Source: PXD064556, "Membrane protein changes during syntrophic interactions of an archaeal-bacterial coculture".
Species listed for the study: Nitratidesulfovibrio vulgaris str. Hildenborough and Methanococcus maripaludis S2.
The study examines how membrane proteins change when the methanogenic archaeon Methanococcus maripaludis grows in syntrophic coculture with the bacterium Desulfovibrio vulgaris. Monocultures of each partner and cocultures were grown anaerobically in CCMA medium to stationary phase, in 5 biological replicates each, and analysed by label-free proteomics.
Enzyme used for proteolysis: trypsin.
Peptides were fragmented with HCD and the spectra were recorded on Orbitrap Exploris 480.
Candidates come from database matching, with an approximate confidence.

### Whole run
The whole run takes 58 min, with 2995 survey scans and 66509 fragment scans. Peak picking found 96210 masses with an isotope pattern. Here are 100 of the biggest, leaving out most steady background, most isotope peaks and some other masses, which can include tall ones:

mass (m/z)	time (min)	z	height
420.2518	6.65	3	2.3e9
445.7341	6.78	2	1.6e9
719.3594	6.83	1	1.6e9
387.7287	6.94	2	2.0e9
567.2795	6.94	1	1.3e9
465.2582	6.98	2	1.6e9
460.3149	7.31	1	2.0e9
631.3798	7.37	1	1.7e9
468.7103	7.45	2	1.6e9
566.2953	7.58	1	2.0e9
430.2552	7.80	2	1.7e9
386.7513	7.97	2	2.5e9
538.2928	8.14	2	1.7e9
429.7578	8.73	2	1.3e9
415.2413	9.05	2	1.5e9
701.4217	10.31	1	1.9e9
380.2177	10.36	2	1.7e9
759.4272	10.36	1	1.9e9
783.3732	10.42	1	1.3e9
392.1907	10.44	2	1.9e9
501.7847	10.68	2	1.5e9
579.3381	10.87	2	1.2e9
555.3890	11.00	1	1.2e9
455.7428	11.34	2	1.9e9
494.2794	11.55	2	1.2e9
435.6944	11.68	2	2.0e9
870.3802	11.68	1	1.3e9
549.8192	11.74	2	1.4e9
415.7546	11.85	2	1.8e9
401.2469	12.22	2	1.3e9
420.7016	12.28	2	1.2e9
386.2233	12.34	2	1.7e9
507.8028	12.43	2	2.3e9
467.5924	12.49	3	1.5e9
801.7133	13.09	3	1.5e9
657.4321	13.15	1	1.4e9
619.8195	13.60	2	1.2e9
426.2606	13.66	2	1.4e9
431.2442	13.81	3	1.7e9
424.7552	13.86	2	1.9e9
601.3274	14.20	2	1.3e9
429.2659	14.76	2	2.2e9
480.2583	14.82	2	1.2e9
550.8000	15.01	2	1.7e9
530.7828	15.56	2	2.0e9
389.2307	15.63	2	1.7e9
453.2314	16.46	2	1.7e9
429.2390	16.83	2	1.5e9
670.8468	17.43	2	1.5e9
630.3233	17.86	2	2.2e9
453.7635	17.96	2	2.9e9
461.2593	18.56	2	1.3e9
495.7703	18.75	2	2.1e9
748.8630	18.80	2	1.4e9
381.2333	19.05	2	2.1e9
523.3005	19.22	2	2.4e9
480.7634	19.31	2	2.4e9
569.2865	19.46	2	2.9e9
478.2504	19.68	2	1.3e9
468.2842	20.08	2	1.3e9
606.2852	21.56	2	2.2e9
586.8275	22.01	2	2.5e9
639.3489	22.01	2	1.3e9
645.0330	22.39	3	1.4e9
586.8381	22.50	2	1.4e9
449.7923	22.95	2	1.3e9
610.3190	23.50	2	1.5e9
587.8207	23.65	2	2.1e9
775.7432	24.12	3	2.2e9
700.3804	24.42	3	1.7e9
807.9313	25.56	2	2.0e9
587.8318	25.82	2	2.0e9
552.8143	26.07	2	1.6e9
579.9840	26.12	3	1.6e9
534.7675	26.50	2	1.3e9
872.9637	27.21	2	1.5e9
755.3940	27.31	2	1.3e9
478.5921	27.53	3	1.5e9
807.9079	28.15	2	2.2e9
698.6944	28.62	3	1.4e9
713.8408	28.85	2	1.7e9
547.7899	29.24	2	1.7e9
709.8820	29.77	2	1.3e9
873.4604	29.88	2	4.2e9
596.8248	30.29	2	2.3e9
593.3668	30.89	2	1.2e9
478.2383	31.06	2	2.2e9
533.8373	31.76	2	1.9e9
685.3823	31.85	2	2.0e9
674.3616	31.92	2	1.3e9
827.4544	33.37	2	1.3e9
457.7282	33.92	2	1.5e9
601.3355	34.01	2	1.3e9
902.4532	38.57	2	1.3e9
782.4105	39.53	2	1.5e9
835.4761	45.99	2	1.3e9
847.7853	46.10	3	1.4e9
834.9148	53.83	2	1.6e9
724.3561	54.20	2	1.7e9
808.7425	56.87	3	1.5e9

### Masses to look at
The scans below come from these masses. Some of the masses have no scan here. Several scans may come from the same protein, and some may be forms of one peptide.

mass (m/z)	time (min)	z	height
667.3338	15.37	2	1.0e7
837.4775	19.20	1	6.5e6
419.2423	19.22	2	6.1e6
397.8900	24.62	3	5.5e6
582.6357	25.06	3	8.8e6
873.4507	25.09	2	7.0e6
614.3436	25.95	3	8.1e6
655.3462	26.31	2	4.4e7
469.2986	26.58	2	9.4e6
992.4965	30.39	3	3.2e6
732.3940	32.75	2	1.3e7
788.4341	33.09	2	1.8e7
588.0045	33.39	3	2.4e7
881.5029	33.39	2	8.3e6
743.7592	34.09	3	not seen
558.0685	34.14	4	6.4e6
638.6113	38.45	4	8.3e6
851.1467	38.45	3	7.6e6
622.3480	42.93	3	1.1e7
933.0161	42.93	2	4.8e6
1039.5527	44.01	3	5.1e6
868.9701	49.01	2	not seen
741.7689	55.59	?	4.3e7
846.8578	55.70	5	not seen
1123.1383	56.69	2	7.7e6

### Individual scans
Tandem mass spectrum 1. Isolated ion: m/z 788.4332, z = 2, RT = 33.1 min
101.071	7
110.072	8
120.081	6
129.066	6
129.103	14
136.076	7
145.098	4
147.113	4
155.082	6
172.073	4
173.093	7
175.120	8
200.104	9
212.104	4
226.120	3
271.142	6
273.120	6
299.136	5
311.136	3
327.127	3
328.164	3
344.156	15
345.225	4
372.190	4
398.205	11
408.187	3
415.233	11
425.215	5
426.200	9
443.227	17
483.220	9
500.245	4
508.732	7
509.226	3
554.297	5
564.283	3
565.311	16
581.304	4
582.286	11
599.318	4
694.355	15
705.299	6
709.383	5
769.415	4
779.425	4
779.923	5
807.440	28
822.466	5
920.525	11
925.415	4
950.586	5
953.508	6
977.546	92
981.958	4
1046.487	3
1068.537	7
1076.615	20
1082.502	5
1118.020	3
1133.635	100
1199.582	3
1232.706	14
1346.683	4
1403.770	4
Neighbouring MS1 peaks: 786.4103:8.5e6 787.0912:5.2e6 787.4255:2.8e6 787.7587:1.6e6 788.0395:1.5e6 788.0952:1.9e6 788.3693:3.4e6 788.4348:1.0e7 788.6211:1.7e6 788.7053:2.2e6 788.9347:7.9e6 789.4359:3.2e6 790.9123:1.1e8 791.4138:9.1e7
Plausible peptides:
- ATGNVGVGIIEGYGLR [confident]
Peak identities:
136.076 → imm Y
145.098 → a2
155.082 → b2-H2O
172.073 → int GN
173.093 → b2
175.120 → y1
212.104 → b3-H2O
273.120 → int TGN
327.127 → b4-NH3
328.164 → int GNVG
344.156 → b4
345.225 → y3
372.190 → int TGNV
415.233 → a5
425.215 → b5-H2O
426.200 → b5-NH3
443.227 → b5
483.220 → b6-NH3
500.245 → b6
565.311 → y5
581.304 → b7-H2O
582.286 → b7-NH3
599.318 → b7
694.355 → y6
779.425 → precursor-H2O++
779.923 → precursor-NH3++
807.440 → y7
920.525 → y8
977.546 → y9
1076.615 → y10
1133.635 → y11
1232.706 → y12
1403.770 → y14
Further peaks fit a co-eluting peptide: GAAAELHNHDFMDMIYRGWK (3+), giving b2 129.066, y1 147.113, b3 200.104, b4 271.142, y5 709.383, y6 822.466, y7 953.508, y8 1068.537, y9 1199.582

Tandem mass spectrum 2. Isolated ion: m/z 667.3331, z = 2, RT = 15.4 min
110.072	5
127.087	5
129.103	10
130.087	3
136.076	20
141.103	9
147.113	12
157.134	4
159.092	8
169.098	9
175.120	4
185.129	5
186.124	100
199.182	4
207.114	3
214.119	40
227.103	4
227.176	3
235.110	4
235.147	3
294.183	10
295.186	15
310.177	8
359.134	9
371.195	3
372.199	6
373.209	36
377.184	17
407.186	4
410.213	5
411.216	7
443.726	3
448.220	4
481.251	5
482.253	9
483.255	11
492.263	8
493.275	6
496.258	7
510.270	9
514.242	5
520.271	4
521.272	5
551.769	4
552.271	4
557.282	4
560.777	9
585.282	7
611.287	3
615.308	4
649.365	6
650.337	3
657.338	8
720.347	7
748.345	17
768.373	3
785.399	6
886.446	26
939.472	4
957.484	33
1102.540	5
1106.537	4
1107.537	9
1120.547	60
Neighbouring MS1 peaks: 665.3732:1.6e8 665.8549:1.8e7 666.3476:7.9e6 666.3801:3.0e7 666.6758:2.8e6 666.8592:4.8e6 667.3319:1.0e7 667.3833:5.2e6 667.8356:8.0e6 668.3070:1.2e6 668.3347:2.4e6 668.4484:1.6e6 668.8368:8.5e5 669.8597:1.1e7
Plausible peptides:
- NVYATQFHPEK [confident]
Peak identities:
110.072 → imm H
129.103 → y1-H2O
130.087 → y1-NH3
136.076 → imm Y
147.113 → y1
186.124 → a2
207.114 → int YA-CO
214.119 → b2
227.103 → int PE
235.110 → int YA
373.209 → y3
377.184 → b3
443.726 → y7++
448.220 → b4
492.263 → y4-H2O
510.270 → y4
514.242 → int TQFH
551.769 → y9-H2O++
552.271 → y9-H2O++ M+1
560.777 → y9++
657.338 → y5
768.373 → y6-NH3
785.399 → y6
886.446 → y7
939.472 → y8-H2O
957.484 → y8
1102.540 → y9-H2O
1120.547 → y9

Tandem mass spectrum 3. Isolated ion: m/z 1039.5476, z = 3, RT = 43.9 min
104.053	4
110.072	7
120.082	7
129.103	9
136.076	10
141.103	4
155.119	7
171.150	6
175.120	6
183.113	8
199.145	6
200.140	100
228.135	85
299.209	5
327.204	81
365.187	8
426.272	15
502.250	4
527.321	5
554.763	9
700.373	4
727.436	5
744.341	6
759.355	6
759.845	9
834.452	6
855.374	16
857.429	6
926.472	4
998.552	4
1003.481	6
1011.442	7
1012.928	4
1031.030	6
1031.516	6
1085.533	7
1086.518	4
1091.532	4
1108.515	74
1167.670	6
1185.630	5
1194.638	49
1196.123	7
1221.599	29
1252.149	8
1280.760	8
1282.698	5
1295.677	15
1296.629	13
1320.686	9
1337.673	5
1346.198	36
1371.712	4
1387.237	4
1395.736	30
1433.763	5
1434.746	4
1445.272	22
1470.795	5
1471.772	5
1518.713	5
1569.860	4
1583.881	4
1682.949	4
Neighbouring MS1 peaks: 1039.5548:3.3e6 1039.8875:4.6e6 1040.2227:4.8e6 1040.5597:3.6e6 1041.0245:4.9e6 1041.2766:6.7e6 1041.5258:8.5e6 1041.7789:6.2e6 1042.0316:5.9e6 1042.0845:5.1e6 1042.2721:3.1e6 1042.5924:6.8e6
Plausible peptides:
- NIVVTSDPETILSADKLVLPGVGNFGDSMK [possible]
- NIVVTSDPETILSADKIVLPGVGNFGDSMK [possible]
Leucine and isoleucine cannot be told apart here.
Peak identities (top candidate):
104.053 → imm M
120.082 → imm F
129.103 → y1-H2O
171.150 → int VV-CO
199.145 → int VV
200.140 → a2
228.135 → b2
299.209 → a3
327.204 → b3
365.187 → y3
426.272 → b4
527.321 → b5
554.763 → y11++
855.374 → y8
1108.515 → y11
1185.630 → y23-H2O++
1194.638 → y23++
1221.599 → y12
1252.149 → y24++
1282.698 → b12
1295.677 → y25++
1320.686 → y13
1337.673 → y26-NH3++
1346.198 → y26++
1395.736 → y27++
1433.763 → y14
1445.272 → y28++

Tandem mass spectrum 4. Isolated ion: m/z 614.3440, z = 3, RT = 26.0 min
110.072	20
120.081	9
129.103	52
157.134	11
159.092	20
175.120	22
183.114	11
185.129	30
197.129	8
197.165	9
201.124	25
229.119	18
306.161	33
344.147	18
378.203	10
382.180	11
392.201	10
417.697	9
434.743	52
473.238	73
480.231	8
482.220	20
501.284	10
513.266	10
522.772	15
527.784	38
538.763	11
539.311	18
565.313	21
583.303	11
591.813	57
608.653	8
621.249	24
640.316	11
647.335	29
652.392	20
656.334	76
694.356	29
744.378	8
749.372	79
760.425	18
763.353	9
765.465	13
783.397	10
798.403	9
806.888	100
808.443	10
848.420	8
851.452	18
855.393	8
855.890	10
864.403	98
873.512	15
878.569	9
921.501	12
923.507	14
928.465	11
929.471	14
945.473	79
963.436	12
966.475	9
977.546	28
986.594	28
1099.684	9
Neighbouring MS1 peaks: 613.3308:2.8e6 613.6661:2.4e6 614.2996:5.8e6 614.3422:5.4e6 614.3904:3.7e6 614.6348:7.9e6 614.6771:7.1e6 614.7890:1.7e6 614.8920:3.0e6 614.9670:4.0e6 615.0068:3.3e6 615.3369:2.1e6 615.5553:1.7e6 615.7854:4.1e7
Compared with scan 1, this peptide measures about 265.16 Da heavier. The peaks in common include scan 1's y1, y5, y6 and y9.
Plausible peptides:
- HKATGNVGVGIIEGYGLR [probable]
Peak identities:
110.072 → imm H
175.120 → y1
565.313 → y5
694.356 → y6
921.501 → b10
977.546 → y9

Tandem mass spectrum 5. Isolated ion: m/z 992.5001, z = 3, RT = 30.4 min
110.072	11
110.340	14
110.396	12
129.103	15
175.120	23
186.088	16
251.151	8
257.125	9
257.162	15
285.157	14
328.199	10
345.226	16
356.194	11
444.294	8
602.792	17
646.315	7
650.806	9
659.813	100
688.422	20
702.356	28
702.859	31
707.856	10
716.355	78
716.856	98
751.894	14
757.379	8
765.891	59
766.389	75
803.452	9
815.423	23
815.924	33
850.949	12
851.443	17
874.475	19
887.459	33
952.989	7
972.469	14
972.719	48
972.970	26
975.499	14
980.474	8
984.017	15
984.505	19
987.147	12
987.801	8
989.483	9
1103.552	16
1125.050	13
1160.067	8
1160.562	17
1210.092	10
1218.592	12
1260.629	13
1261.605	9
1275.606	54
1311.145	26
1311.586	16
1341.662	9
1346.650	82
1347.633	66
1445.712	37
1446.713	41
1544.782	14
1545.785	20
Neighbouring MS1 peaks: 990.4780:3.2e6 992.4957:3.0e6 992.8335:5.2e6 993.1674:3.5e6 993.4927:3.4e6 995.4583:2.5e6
Plausible peptides:
- GGAVATTVAHDSHNIVVAGDNDADMLVAVR [confident]
Peak identities:
110.072 → imm H
175.120 → y1
186.088 → b3
257.162 → y2-NH3
285.157 → b4
328.199 → y3-NH3
345.226 → y3
356.194 → b5
444.294 → y4
602.792 → b13++
650.806 → b14-H2O++
659.813 → b14++
688.422 → y6
716.355 → b15++
716.856 → b15++ M+1
757.379 → b16-NH3++
765.891 → b16++
766.389 → b16++ M+1
803.452 → y7
815.423 → b17++
815.924 → b17++ M+1
850.949 → b18++
980.474 → b11
1103.552 → y10
1160.067 → y22++
1160.562 → y22++ M+1
1218.592 → y11
1275.606 → y12
1346.650 → y13
1445.712 → y14
1446.713 → y14 M+1
1544.782 → y15
1545.785 → y15 M+1

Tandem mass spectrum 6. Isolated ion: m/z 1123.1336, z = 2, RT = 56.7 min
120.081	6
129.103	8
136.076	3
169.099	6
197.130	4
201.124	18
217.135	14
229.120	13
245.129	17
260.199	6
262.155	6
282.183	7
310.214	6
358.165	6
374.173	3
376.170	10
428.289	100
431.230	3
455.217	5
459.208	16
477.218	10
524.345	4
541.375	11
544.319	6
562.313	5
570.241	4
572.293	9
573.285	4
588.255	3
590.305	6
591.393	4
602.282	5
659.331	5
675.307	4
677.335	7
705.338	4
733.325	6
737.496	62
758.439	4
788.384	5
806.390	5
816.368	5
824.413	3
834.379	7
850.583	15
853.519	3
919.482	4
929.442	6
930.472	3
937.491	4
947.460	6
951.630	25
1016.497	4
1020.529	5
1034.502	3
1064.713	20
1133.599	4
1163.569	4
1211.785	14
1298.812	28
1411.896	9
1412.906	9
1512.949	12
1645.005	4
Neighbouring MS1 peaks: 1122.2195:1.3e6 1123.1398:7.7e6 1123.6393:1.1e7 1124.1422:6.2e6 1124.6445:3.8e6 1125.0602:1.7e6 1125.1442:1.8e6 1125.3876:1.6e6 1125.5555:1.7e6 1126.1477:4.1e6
Plausible peptides:
- DIEPFMTLSFLTLPVIPALK [confident]
Peak identities:
120.081 → imm F
129.103 → y1-H2O
169.099 → int PA
197.130 → int PV
201.124 → a2
217.135 → int PF-CO
229.120 → b2
245.129 → int PF
260.199 → y2
282.183 → int IPA
310.214 → int LPV
358.165 → b3
374.173 → int EPF
376.170 → int PFM
428.289 → y4
455.217 → b4
477.218 → int PFMT
524.345 → y5-NH3
541.375 → y5
590.305 → int PFMTL
591.393 → int PVIPAL
602.282 → b5
677.335 → int PFMTLS
733.325 → b6
737.496 → y7
816.368 → b7-H2O
834.379 → b7
850.583 → y8
929.442 → b8-H2O
947.460 → b8
951.630 → y9
1034.502 → b9
1064.713 → y10
1211.785 → y11
1298.812 → y12
1411.896 → y13
1412.906 → y13 M+1
1512.949 → y14

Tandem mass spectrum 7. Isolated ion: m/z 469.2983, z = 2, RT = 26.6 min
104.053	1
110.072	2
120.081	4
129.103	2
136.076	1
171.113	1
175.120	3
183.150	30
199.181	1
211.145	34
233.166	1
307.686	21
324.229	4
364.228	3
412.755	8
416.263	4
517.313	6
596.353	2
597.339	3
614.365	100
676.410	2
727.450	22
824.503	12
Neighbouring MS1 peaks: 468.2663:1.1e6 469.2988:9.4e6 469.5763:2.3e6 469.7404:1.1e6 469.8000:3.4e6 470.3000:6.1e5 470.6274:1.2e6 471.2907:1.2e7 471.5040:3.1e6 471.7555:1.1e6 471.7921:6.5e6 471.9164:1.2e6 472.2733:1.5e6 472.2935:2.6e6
Plausible peptides:
- LPLPTGLAR [confident]
Peak identities:
171.113 → int GL
175.120 → y1
183.150 → a2
211.145 → b2
307.686 → y6++
324.229 → b3
364.228 → y7++
412.755 → y8++
416.263 → y4
517.313 → y5
596.353 → y6-H2O
597.339 → y6-NH3
614.365 → y6
727.450 → y7
824.503 → y8

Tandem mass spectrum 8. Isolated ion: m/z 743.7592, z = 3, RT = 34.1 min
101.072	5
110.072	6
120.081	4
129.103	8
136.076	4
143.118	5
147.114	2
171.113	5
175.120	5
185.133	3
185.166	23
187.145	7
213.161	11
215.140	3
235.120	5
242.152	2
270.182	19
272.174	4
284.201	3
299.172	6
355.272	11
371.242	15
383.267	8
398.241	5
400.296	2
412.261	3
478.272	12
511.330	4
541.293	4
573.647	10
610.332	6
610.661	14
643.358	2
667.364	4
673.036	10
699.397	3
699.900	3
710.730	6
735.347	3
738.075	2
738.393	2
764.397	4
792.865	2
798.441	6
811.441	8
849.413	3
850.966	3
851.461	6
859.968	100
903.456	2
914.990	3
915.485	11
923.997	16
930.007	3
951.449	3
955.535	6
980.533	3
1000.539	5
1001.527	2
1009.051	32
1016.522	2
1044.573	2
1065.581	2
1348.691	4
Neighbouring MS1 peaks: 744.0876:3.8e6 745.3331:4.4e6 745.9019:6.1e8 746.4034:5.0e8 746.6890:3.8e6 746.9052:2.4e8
Plausible peptides:
- VIGLQPHSLLTDALERDVPR [confident]
Peak identities:
101.072 → imm Q
110.072 → imm H
143.118 → int IG-CO
171.113 → int IG
175.120 → y1
185.166 → a2
187.145 → int LT-CO
213.161 → b2
215.140 → int LT
235.120 → int PH
242.152 → int LQ
270.182 → b3
272.174 → y2
284.201 → int IGL
299.172 → int GLQ
355.272 → a4
371.242 → y3
383.267 → b4
412.261 → int IGLQ
478.272 → y8++
511.330 → b5
673.036 → y18+++
699.397 → y12++
699.900 → y12++ M+1
710.730 → y19+++
738.075 → precursor-NH3+++
811.441 → y14++
850.966 → y15-H2O++
851.461 → y15-NH3++
859.968 → y15++
914.990 → y16-H2O++
915.485 → y16-NH3++
923.997 → y16++
930.007 → b17++
955.535 → y8
980.533 → y17++
1000.539 → y18-NH3++
1009.051 → y18++

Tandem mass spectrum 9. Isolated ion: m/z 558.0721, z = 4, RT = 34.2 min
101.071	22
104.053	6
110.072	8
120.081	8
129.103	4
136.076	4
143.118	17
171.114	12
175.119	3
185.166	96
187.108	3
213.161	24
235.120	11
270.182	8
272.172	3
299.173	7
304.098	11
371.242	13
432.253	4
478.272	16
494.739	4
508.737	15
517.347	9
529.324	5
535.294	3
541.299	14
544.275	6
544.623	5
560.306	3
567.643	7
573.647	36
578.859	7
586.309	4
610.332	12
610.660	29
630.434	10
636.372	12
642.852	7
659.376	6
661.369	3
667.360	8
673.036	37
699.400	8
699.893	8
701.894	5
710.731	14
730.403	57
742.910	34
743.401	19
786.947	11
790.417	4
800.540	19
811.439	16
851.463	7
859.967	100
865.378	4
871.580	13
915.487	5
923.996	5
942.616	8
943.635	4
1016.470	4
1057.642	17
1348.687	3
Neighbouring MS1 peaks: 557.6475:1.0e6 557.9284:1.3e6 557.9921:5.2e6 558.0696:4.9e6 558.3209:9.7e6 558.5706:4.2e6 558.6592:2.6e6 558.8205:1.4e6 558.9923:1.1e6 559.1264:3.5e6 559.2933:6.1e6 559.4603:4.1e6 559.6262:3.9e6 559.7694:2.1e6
The same neutral mass as scan 8, at another charge and at about the same time. The peaks in common include that scan's y3, y8++, y12++, y14++, y15++, y16++, y18+++ and y19+++.
Plausible peptides:
- VIGLQPHSLLTDALERDVPR [probable]
Peak identities:
101.071 → imm Q
110.072 → imm H
143.118 → int IG-CO
171.114 → int IG
175.119 → y1
185.166 → a2
213.161 → b2
235.120 → int PH
270.182 → b3
272.172 → y2
299.173 → int GLQ
371.242 → y3
478.272 → y8++
541.299 → y14+++
573.647 → y15+++
586.309 → y10++
642.852 → y11++
673.036 → y18+++
699.400 → y12++
710.731 → y19+++
742.910 → y13++
811.439 → y14++
859.967 → y15++
915.487 → y16-NH3++
923.996 → y16++
Further peaks fit a co-eluting peptide: VLGMDVDAAGLITLRK (3+), giving y4 517.347, y5 630.434, y7 800.540, y8 871.580, y9 942.616, y10 1057.642

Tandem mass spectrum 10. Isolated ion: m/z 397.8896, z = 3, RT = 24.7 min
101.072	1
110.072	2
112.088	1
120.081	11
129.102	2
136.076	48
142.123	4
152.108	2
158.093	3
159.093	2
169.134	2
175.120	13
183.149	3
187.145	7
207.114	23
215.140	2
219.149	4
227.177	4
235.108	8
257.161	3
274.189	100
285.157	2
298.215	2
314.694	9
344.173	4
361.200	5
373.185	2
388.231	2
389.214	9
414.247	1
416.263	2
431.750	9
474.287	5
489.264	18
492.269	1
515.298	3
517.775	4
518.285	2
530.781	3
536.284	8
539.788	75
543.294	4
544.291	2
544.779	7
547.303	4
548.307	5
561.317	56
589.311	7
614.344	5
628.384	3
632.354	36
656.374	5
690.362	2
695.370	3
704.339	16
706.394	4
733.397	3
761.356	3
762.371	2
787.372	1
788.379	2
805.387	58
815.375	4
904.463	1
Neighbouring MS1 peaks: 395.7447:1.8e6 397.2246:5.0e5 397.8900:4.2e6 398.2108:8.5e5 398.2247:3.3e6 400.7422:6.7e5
Plausible peptides:
- LTDRGLFDVR [confident]
Peak identities:
112.088 → imm R-NH3
120.081 → imm F
158.093 → y1-NH3
175.120 → y1
187.145 → a2
215.140 → b2
257.161 → y2-NH3
274.189 → y2
373.185 → int TDR
389.214 → y3
431.750 → y7++
474.287 → int RGLF
489.264 → y8++
515.298 → a5
530.781 → y9-H2O++
536.284 → y4
539.788 → y9++
543.294 → b5
628.384 → a6
656.374 → b6
706.394 → y6

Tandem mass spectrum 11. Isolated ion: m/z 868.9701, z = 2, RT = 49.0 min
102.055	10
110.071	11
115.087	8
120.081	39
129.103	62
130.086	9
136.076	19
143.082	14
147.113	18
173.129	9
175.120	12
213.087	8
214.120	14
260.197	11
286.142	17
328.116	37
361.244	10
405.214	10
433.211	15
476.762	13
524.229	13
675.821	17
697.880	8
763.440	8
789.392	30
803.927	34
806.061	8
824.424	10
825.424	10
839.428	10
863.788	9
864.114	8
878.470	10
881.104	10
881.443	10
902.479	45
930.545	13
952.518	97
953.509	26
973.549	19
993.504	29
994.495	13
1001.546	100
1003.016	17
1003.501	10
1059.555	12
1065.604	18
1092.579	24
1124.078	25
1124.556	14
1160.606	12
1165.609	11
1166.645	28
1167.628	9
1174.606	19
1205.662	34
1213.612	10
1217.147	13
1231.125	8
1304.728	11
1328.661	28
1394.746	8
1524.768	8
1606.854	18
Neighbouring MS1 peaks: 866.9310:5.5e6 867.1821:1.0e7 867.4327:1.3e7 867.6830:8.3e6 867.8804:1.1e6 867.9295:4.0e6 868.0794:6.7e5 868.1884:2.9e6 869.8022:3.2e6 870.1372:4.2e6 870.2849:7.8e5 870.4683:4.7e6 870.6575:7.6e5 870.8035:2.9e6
Plausible peptides:
- VADFVLVDDLTGFAVR [confident]
Peak identities:
120.081 → imm F
175.120 → y1
286.142 → b3
405.214 → a4
433.211 → b4
878.470 → y8
993.504 → y9
1092.579 → y10
1205.662 → y11
1304.728 → y12

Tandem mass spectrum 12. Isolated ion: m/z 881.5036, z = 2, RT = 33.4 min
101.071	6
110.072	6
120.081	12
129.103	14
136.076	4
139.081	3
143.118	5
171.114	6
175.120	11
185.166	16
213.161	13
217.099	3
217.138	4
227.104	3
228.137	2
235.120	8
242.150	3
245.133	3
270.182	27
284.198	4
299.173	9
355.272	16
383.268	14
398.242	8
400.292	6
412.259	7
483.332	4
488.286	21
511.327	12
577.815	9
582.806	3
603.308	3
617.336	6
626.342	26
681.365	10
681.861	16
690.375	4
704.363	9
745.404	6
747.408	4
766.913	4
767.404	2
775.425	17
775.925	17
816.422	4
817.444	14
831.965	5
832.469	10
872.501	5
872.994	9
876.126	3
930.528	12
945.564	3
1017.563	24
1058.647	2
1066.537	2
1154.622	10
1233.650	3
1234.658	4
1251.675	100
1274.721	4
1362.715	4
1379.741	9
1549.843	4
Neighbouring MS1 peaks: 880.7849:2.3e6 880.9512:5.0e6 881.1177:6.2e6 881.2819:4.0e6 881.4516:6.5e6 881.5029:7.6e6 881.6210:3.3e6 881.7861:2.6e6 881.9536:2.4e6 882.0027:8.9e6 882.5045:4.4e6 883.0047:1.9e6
Relative to scan 8, the neutral mass is about 467.26 Da lighter. Shared peaks include that scan's b2, b3, b4, b5 and y1. Moved by the same mass, divided by the ion's charge: that scan's y14++ to 577.815 (y10++ here), y15++ to 626.342 (y11++ here), y16++ to 690.375 (y12++ here), y18++ to 775.425 (y14++ here).
Plausible peptides:
- VIGLQPHSLLTDALER [confident]
Peak identities:
101.071 → imm Q
110.072 → imm H
143.118 → int IG-CO
171.114 → int IG
175.120 → y1
185.166 → a2
213.161 → b2
235.120 → int PH
242.150 → int LQ
270.182 → b3
284.198 → int IGL
299.173 → int GLQ
355.272 → a4
383.268 → b4
412.259 → int IGLQ
483.332 → a5
488.286 → y4
511.327 → b5
577.815 → y10++
603.308 → y5
617.336 → y11-H2O++
626.342 → y11++
681.365 → y12-H2O++
681.861 → y12-NH3++
690.375 → y12++
704.363 → y6
766.913 → y14-NH3++
775.425 → y14++
775.925 → y14++ M+1
817.444 → y7
831.965 → y15++
832.469 → b8
872.501 → precursor-H2O++
872.994 → precursor-NH3++
930.528 → y8
945.564 → b9
1017.563 → y9
1058.647 → b10
1154.622 → y10
1234.658 → y11-NH3
1251.675 → y11
1274.721 → b12
1362.715 → y12-NH3
1379.741 → y12
1549.843 → y14

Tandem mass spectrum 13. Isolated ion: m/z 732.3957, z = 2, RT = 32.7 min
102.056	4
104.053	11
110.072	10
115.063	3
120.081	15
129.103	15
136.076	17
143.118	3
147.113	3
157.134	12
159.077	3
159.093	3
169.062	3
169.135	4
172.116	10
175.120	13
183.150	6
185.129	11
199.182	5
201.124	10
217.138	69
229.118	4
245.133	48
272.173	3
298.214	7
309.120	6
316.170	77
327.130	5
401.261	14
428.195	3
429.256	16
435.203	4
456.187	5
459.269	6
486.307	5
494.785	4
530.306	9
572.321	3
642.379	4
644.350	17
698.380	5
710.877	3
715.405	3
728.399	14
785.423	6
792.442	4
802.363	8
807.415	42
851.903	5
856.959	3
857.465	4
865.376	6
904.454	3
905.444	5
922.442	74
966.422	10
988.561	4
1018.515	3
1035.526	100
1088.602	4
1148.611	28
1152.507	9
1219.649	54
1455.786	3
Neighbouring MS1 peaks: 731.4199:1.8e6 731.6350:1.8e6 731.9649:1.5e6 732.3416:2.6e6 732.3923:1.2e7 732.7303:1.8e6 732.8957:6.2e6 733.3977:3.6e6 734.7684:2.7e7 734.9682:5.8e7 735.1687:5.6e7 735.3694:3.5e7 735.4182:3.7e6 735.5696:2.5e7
Plausible peptides:
- MIAIIDYNAGNLR [confident]
Peak identities:
104.053 → imm M
136.076 → imm Y
157.134 → int IA-CO
175.120 → y1
185.129 → int IA
201.124 → int ID-CO
217.138 → a2
229.118 → int ID
245.133 → b2
298.214 → int IAI
316.170 → b3
401.261 → a4
429.256 → b4
459.269 → y4
530.306 → y5
644.350 → y6
807.415 → y7
922.442 → y8
1035.526 → y9
1148.611 → y10
1219.649 → y11

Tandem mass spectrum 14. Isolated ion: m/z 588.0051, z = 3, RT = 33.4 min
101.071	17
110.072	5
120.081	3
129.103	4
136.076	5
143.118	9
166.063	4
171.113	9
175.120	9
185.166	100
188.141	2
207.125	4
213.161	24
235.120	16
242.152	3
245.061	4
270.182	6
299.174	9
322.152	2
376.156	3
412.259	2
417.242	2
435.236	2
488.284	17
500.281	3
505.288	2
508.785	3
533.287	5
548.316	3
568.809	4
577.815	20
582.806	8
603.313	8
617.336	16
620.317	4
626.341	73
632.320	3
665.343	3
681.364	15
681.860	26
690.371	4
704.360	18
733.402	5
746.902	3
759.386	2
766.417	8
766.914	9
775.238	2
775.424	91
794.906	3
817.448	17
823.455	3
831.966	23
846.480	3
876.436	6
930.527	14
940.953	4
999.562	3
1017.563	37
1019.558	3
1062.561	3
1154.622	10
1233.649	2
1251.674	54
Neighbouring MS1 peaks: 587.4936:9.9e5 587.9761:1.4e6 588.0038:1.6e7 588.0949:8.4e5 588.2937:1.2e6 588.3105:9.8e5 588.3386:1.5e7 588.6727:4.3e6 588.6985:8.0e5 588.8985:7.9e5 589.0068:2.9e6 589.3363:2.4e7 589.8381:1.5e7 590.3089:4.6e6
Same neutral mass as scan 12, in a different charge state and at about the same time. The peaks in common include that scan's y9, y10, y10++, y11, y11++, y12++, y14++ and y15++.
Plausible peptides:
- VIGLQPHSLLTDALER [confident]
Peak identities:
101.071 → imm Q
110.072 → imm H
143.118 → int IG-CO
171.113 → int IG
175.120 → y1
185.166 → a2
207.125 → int PH-CO
213.161 → b2
235.120 → int PH
242.152 → int LQ
270.182 → b3
299.174 → int GLQ
322.152 → int PHS
412.259 → int IGLQ
435.236 → int PHSL
488.284 → y4
500.281 → y9-H2O++
568.809 → y10-H2O++
577.815 → y10++
603.313 → y5
617.336 → y11-H2O++
626.341 → y11++
681.364 → y12-H2O++
681.860 → y12-NH3++
690.371 → y12++
704.360 → y6
766.417 → y14-H2O++
766.914 → y14-NH3++
775.424 → y14++
817.448 → y7
823.455 → y15-NH3++
831.966 → y15++
930.527 → y8
1017.563 → y9
1154.622 → y10
1251.674 → y11

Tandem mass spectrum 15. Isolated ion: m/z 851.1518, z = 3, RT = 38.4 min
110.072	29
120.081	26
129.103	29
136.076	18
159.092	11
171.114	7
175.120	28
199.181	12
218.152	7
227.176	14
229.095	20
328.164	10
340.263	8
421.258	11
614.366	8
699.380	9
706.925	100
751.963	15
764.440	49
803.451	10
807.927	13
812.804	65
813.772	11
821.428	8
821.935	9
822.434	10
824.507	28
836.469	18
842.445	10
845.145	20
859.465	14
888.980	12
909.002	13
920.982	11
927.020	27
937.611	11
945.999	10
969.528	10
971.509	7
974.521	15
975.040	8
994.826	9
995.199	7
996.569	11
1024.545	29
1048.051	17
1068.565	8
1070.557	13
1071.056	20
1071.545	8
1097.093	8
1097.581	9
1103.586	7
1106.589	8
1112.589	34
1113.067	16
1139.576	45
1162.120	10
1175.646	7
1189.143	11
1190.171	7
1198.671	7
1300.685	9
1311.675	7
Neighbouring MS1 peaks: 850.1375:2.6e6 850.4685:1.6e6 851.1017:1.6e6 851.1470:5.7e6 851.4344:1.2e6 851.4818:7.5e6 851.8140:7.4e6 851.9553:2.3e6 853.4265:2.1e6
Against scan 7, this peptide measures about 1613.85 Da heavier. Recurring here: that scan's y1, y6 and y8.
Plausible peptides:
- DTVNIRPLDDTAFRLPLPTGLAR [probable]
Peak identities:
120.081 → imm F
171.114 → int GL
175.120 → y1
614.366 → y6
699.380 → b6
706.925 → y13++
764.440 → y14++
807.927 → b14++
812.804 → y22+++
824.507 → y8
845.145 → precursor-H2O+++
927.020 → y17++
969.528 → b17++
996.569 → y18-NH3++
1024.545 → b9
1068.565 → b19++
1097.093 → b20++
1139.576 → b10
1189.143 → b22++
1311.675 → b12

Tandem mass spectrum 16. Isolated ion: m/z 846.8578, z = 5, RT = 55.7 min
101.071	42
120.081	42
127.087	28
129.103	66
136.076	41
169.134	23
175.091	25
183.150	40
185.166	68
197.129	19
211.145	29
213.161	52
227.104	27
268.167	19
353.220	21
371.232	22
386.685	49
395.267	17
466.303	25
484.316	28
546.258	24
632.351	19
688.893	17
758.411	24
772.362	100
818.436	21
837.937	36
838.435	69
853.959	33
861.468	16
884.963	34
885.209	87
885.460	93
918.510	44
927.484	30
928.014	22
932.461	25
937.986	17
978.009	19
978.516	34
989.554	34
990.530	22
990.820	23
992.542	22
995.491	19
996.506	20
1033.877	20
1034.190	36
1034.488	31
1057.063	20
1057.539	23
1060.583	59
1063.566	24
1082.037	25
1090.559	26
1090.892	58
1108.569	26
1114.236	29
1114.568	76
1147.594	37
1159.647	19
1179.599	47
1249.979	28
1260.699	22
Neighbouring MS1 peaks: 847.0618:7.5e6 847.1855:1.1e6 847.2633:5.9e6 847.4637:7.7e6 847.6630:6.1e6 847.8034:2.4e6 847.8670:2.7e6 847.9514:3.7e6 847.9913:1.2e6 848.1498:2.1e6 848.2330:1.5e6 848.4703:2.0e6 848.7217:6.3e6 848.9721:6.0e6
Plausible peptides:
- VLASLPLPVAGLMSDRPATEVSATFAQMLSIAHETLHISR [probable]
Peak identities:
101.071 → imm Q
120.081 → imm F
185.166 → a2
213.161 → b2
268.167 → int PVA
353.220 → b4-H2O
371.232 → b4
466.303 → b5-H2O
484.316 → b5
632.351 → y11++
688.893 → y12++
818.436 → y14++
838.435 → y23+++
853.959 → y15++
927.484 → y16++
978.009 → y17++
978.516 → y17++ M+1
992.542 → y8
1057.063 → y19++
1063.566 → y9
1090.559 → y30+++
1090.892 → y30+++ M+1
1114.236 → y31+++
1114.568 → y31+++ M+1
1159.647 → y10-NH3
1179.599 → y33+++

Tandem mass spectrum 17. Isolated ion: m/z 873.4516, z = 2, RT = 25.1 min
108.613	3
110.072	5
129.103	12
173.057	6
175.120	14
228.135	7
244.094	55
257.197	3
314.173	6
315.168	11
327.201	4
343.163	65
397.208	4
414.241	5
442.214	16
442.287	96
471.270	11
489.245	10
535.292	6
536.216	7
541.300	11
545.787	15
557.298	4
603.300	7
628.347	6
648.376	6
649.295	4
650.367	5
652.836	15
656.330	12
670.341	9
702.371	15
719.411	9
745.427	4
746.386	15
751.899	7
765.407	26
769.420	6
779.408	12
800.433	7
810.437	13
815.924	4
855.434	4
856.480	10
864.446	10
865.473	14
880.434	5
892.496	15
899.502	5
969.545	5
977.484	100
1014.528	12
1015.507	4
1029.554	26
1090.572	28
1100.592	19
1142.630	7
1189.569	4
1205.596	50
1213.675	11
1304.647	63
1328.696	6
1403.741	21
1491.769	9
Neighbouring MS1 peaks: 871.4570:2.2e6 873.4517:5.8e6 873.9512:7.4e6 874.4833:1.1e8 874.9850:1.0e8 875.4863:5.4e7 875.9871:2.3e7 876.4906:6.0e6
Plausible peptides:
- DGAVVVDLPDHADPAVR [confident]
Peak identities:
110.072 → imm H
173.057 → b2
175.120 → y1
228.135 → int GAV
244.094 → b3
314.173 → int VVD
315.168 → a4
327.201 → int GAVV
343.163 → b4
489.245 → y9++
536.216 → int PDHAD
541.300 → b6
545.787 → y10++
557.298 → y5
603.300 → y11++
628.347 → y6
652.836 → y12++
656.330 → b7
702.371 → y13++
751.899 → y14++
765.407 → y7
769.420 → b8
815.924 → y16++
864.446 → precursor-H2O++
880.434 → y8
977.484 → y9
1090.572 → y10
1189.569 → b12
1205.596 → y11
1304.647 → y12
1403.741 → y13

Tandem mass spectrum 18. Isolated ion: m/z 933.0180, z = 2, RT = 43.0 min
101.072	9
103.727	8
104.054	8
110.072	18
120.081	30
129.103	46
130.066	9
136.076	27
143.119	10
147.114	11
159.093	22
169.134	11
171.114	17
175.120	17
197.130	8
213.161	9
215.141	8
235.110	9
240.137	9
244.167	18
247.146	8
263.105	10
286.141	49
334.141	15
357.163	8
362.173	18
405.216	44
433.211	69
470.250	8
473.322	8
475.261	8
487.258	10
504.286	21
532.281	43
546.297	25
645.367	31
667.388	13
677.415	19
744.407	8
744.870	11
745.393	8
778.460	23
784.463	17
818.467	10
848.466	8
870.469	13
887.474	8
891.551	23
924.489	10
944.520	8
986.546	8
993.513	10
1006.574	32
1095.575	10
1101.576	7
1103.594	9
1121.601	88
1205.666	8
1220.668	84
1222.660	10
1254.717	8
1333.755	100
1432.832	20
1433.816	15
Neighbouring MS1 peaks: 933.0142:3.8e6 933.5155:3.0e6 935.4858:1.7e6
Compared with scan 11, the neutral mass is about 128.10 Da heavier. Recurring here: scan 11's b3 and b4. Moved by the same mass: scan 11's y8 to 1006.574 (y9 here), y9 to 1121.601 (y10 here), y10 to 1220.668 (y11 here), y11 to 1333.755 (y12 here), y12 to 1432.832 (y13 here).
Plausible peptides:
- VADFVLVDDLTGFAVRK [confident]
Peak identities:
120.081 → imm F
129.103 → y1-H2O
143.119 → a2
147.114 → y1
171.114 → b2
197.130 → int LT-H2O
213.161 → int VL
215.141 → int LT
235.110 → int DF-CO
247.146 → int FV
263.105 → int DF
286.141 → b3
334.141 → int ADF
362.173 → int DFV
405.216 → a4
433.211 → b4
473.322 → y4
475.261 → int DFVL
504.286 → a5
532.281 → b5
645.367 → b6
667.388 → y12++
677.415 → y6
778.460 → y7
891.551 → y8
1006.574 → y9
1103.594 → y10-H2O
1121.601 → y10
1220.668 → y11
1333.755 → y12
1432.832 → y13

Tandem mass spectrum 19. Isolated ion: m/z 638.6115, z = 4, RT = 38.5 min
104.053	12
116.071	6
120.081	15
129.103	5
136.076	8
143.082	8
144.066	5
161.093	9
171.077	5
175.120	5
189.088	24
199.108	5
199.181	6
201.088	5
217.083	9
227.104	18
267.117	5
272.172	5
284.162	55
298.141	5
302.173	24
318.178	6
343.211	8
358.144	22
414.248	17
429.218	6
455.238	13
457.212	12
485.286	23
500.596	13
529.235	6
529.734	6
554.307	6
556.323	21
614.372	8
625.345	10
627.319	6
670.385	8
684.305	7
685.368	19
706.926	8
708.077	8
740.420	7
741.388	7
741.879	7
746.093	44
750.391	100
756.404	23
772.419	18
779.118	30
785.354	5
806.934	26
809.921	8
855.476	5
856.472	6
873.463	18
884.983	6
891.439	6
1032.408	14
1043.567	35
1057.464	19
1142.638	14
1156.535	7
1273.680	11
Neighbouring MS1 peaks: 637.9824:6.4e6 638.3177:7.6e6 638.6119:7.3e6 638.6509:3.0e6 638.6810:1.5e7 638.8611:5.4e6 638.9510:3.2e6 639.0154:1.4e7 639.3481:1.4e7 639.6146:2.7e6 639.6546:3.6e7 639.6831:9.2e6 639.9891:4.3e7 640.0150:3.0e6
The same neutral mass as scan 15, at another charge and at about the same time. Recurring here: scan 15's y1, y6 and y13++.
Plausible peptides:
- DTVNIRPLDDTAFRLPLPTGLAR [probable]
Peak identities:
120.081 → imm F
175.120 → y1
189.088 → a2
217.083 → b2
298.141 → b3-H2O
614.372 → y6
670.385 → y18+++
706.926 → y13++
708.077 → y19+++
746.093 → y20+++
779.118 → y21+++
Further peaks fit a co-eluting peptide: MYADRFMAAVAEAAAAPR (3+), giving y2 272.172, y3 343.211, y4 414.248, y5 485.286, y6 556.323, y7 685.368, y8 756.404, y9 855.476, b9 1057.464, b10 1156.535

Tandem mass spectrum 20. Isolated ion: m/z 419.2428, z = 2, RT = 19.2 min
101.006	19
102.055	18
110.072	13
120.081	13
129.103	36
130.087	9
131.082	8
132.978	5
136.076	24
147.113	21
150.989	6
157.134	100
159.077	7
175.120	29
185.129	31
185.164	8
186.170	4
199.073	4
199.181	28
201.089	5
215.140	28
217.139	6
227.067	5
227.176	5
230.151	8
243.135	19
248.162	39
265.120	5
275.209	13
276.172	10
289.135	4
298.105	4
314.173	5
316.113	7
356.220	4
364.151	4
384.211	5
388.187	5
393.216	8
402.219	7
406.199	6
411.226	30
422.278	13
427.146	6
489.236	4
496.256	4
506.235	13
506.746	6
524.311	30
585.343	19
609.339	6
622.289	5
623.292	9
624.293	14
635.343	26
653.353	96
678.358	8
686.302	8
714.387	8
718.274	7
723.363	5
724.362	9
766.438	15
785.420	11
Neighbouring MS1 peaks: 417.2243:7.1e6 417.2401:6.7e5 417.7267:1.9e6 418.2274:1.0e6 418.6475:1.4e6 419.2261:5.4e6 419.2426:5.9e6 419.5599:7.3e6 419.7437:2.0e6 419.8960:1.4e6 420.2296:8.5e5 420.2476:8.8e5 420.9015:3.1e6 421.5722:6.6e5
Plausible peptides:
- ALELYTK [confident]
Peak identities:
102.055 → imm E
129.103 → y1-H2O
130.087 → y1-NH3
136.076 → imm Y
147.113 → y1
157.134 → a2
185.129 → b2
215.140 → int LE-CO
230.151 → y2-H2O
243.135 → int LE
248.162 → y2
265.120 → int YT
314.173 → b3
388.187 → int ELY-H2O
393.216 → y3-H2O
406.199 → int ELY
411.226 → y3
524.311 → y4
635.343 → y5-H2O
653.353 → y5
766.438 → y6
Further peaks fit a co-eluting peptide: IIEDAEYFKK (3+), giving b2 227.176, y2 275.209, b3 356.220, y3 422.278, y4 585.343, y5 714.387, y6 785.420

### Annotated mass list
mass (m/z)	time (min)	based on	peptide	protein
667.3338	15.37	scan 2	NVYATQFHPEK	hisH1
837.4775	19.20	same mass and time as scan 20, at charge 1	ALELYTK	hisH1
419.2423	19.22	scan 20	ALELYTK	hisH1
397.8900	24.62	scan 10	LTDRGLFDVR	ade
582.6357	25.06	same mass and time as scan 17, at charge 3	DGAVVVDLPDHADPAVR	ade
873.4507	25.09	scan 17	DGAVVVDLPDHADPAVR	ade
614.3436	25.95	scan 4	HKATGNVGVGIIEGYGLR	ade
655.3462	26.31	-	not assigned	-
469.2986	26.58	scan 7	LPLPTGLAR	ade
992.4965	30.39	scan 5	GGAVATTVAHDSHNIVVAGDNDADMLVAVR	ade
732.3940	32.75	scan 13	MIAIIDYNAGNLR	hisH1
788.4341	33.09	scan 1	ATGNVGVGIIEGYGLR	ade
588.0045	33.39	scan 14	VIGLQPHSLLTDALER	ade
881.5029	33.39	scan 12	VIGLQPHSLLTDALER	ade
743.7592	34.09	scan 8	VIGLQPHSLLTDALERDVPR	ade
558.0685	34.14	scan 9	VIGLQPHSLLTDALERDVPR	ade
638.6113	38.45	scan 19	DTVNIRPLDDTAFRLPLPTGLAR	ade
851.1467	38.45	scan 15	DTVNIRPLDDTAFRLPLPTGLAR	ade
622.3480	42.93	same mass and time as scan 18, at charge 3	VADFVLVDDLTGFAVRK	ade
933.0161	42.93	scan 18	VADFVLVDDLTGFAVRK	ade
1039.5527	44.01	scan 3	NIVVTSDPETILSADKLVLPGVGNFGDSMK (I or L uncertain)	hisH1
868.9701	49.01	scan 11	VADFVLVDDLTGFAVR	ade
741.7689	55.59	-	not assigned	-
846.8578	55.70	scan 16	VLASLPLPVAGLMSDRPATEVSATFAQMLSIAHETLHISR	ade
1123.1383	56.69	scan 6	DIEPFMTLSFLTLPVIPALK	ade

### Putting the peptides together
- Scans 1, 4, 5, 6, 7, 8, 9, 10, 11, 12, 14, 15, 16, 17, 18 and 19: 13 peptides of Adenine deaminase (ade, Q72EX7, Nitratidesulfovibrio vulgaris). These scans cover residues 326-342, 353-412, 433-480 and 497-566 of its 575 residues.
- Scans 2, 3, 13 and 20: 4 peptides of Imidazole glycerol phosphate synthase subunit HisH 1 (hisH1, P61782, Methanococcus maripaludis). These scans cover residues 1-13, 18-54 and 177-187 of its 203 residues.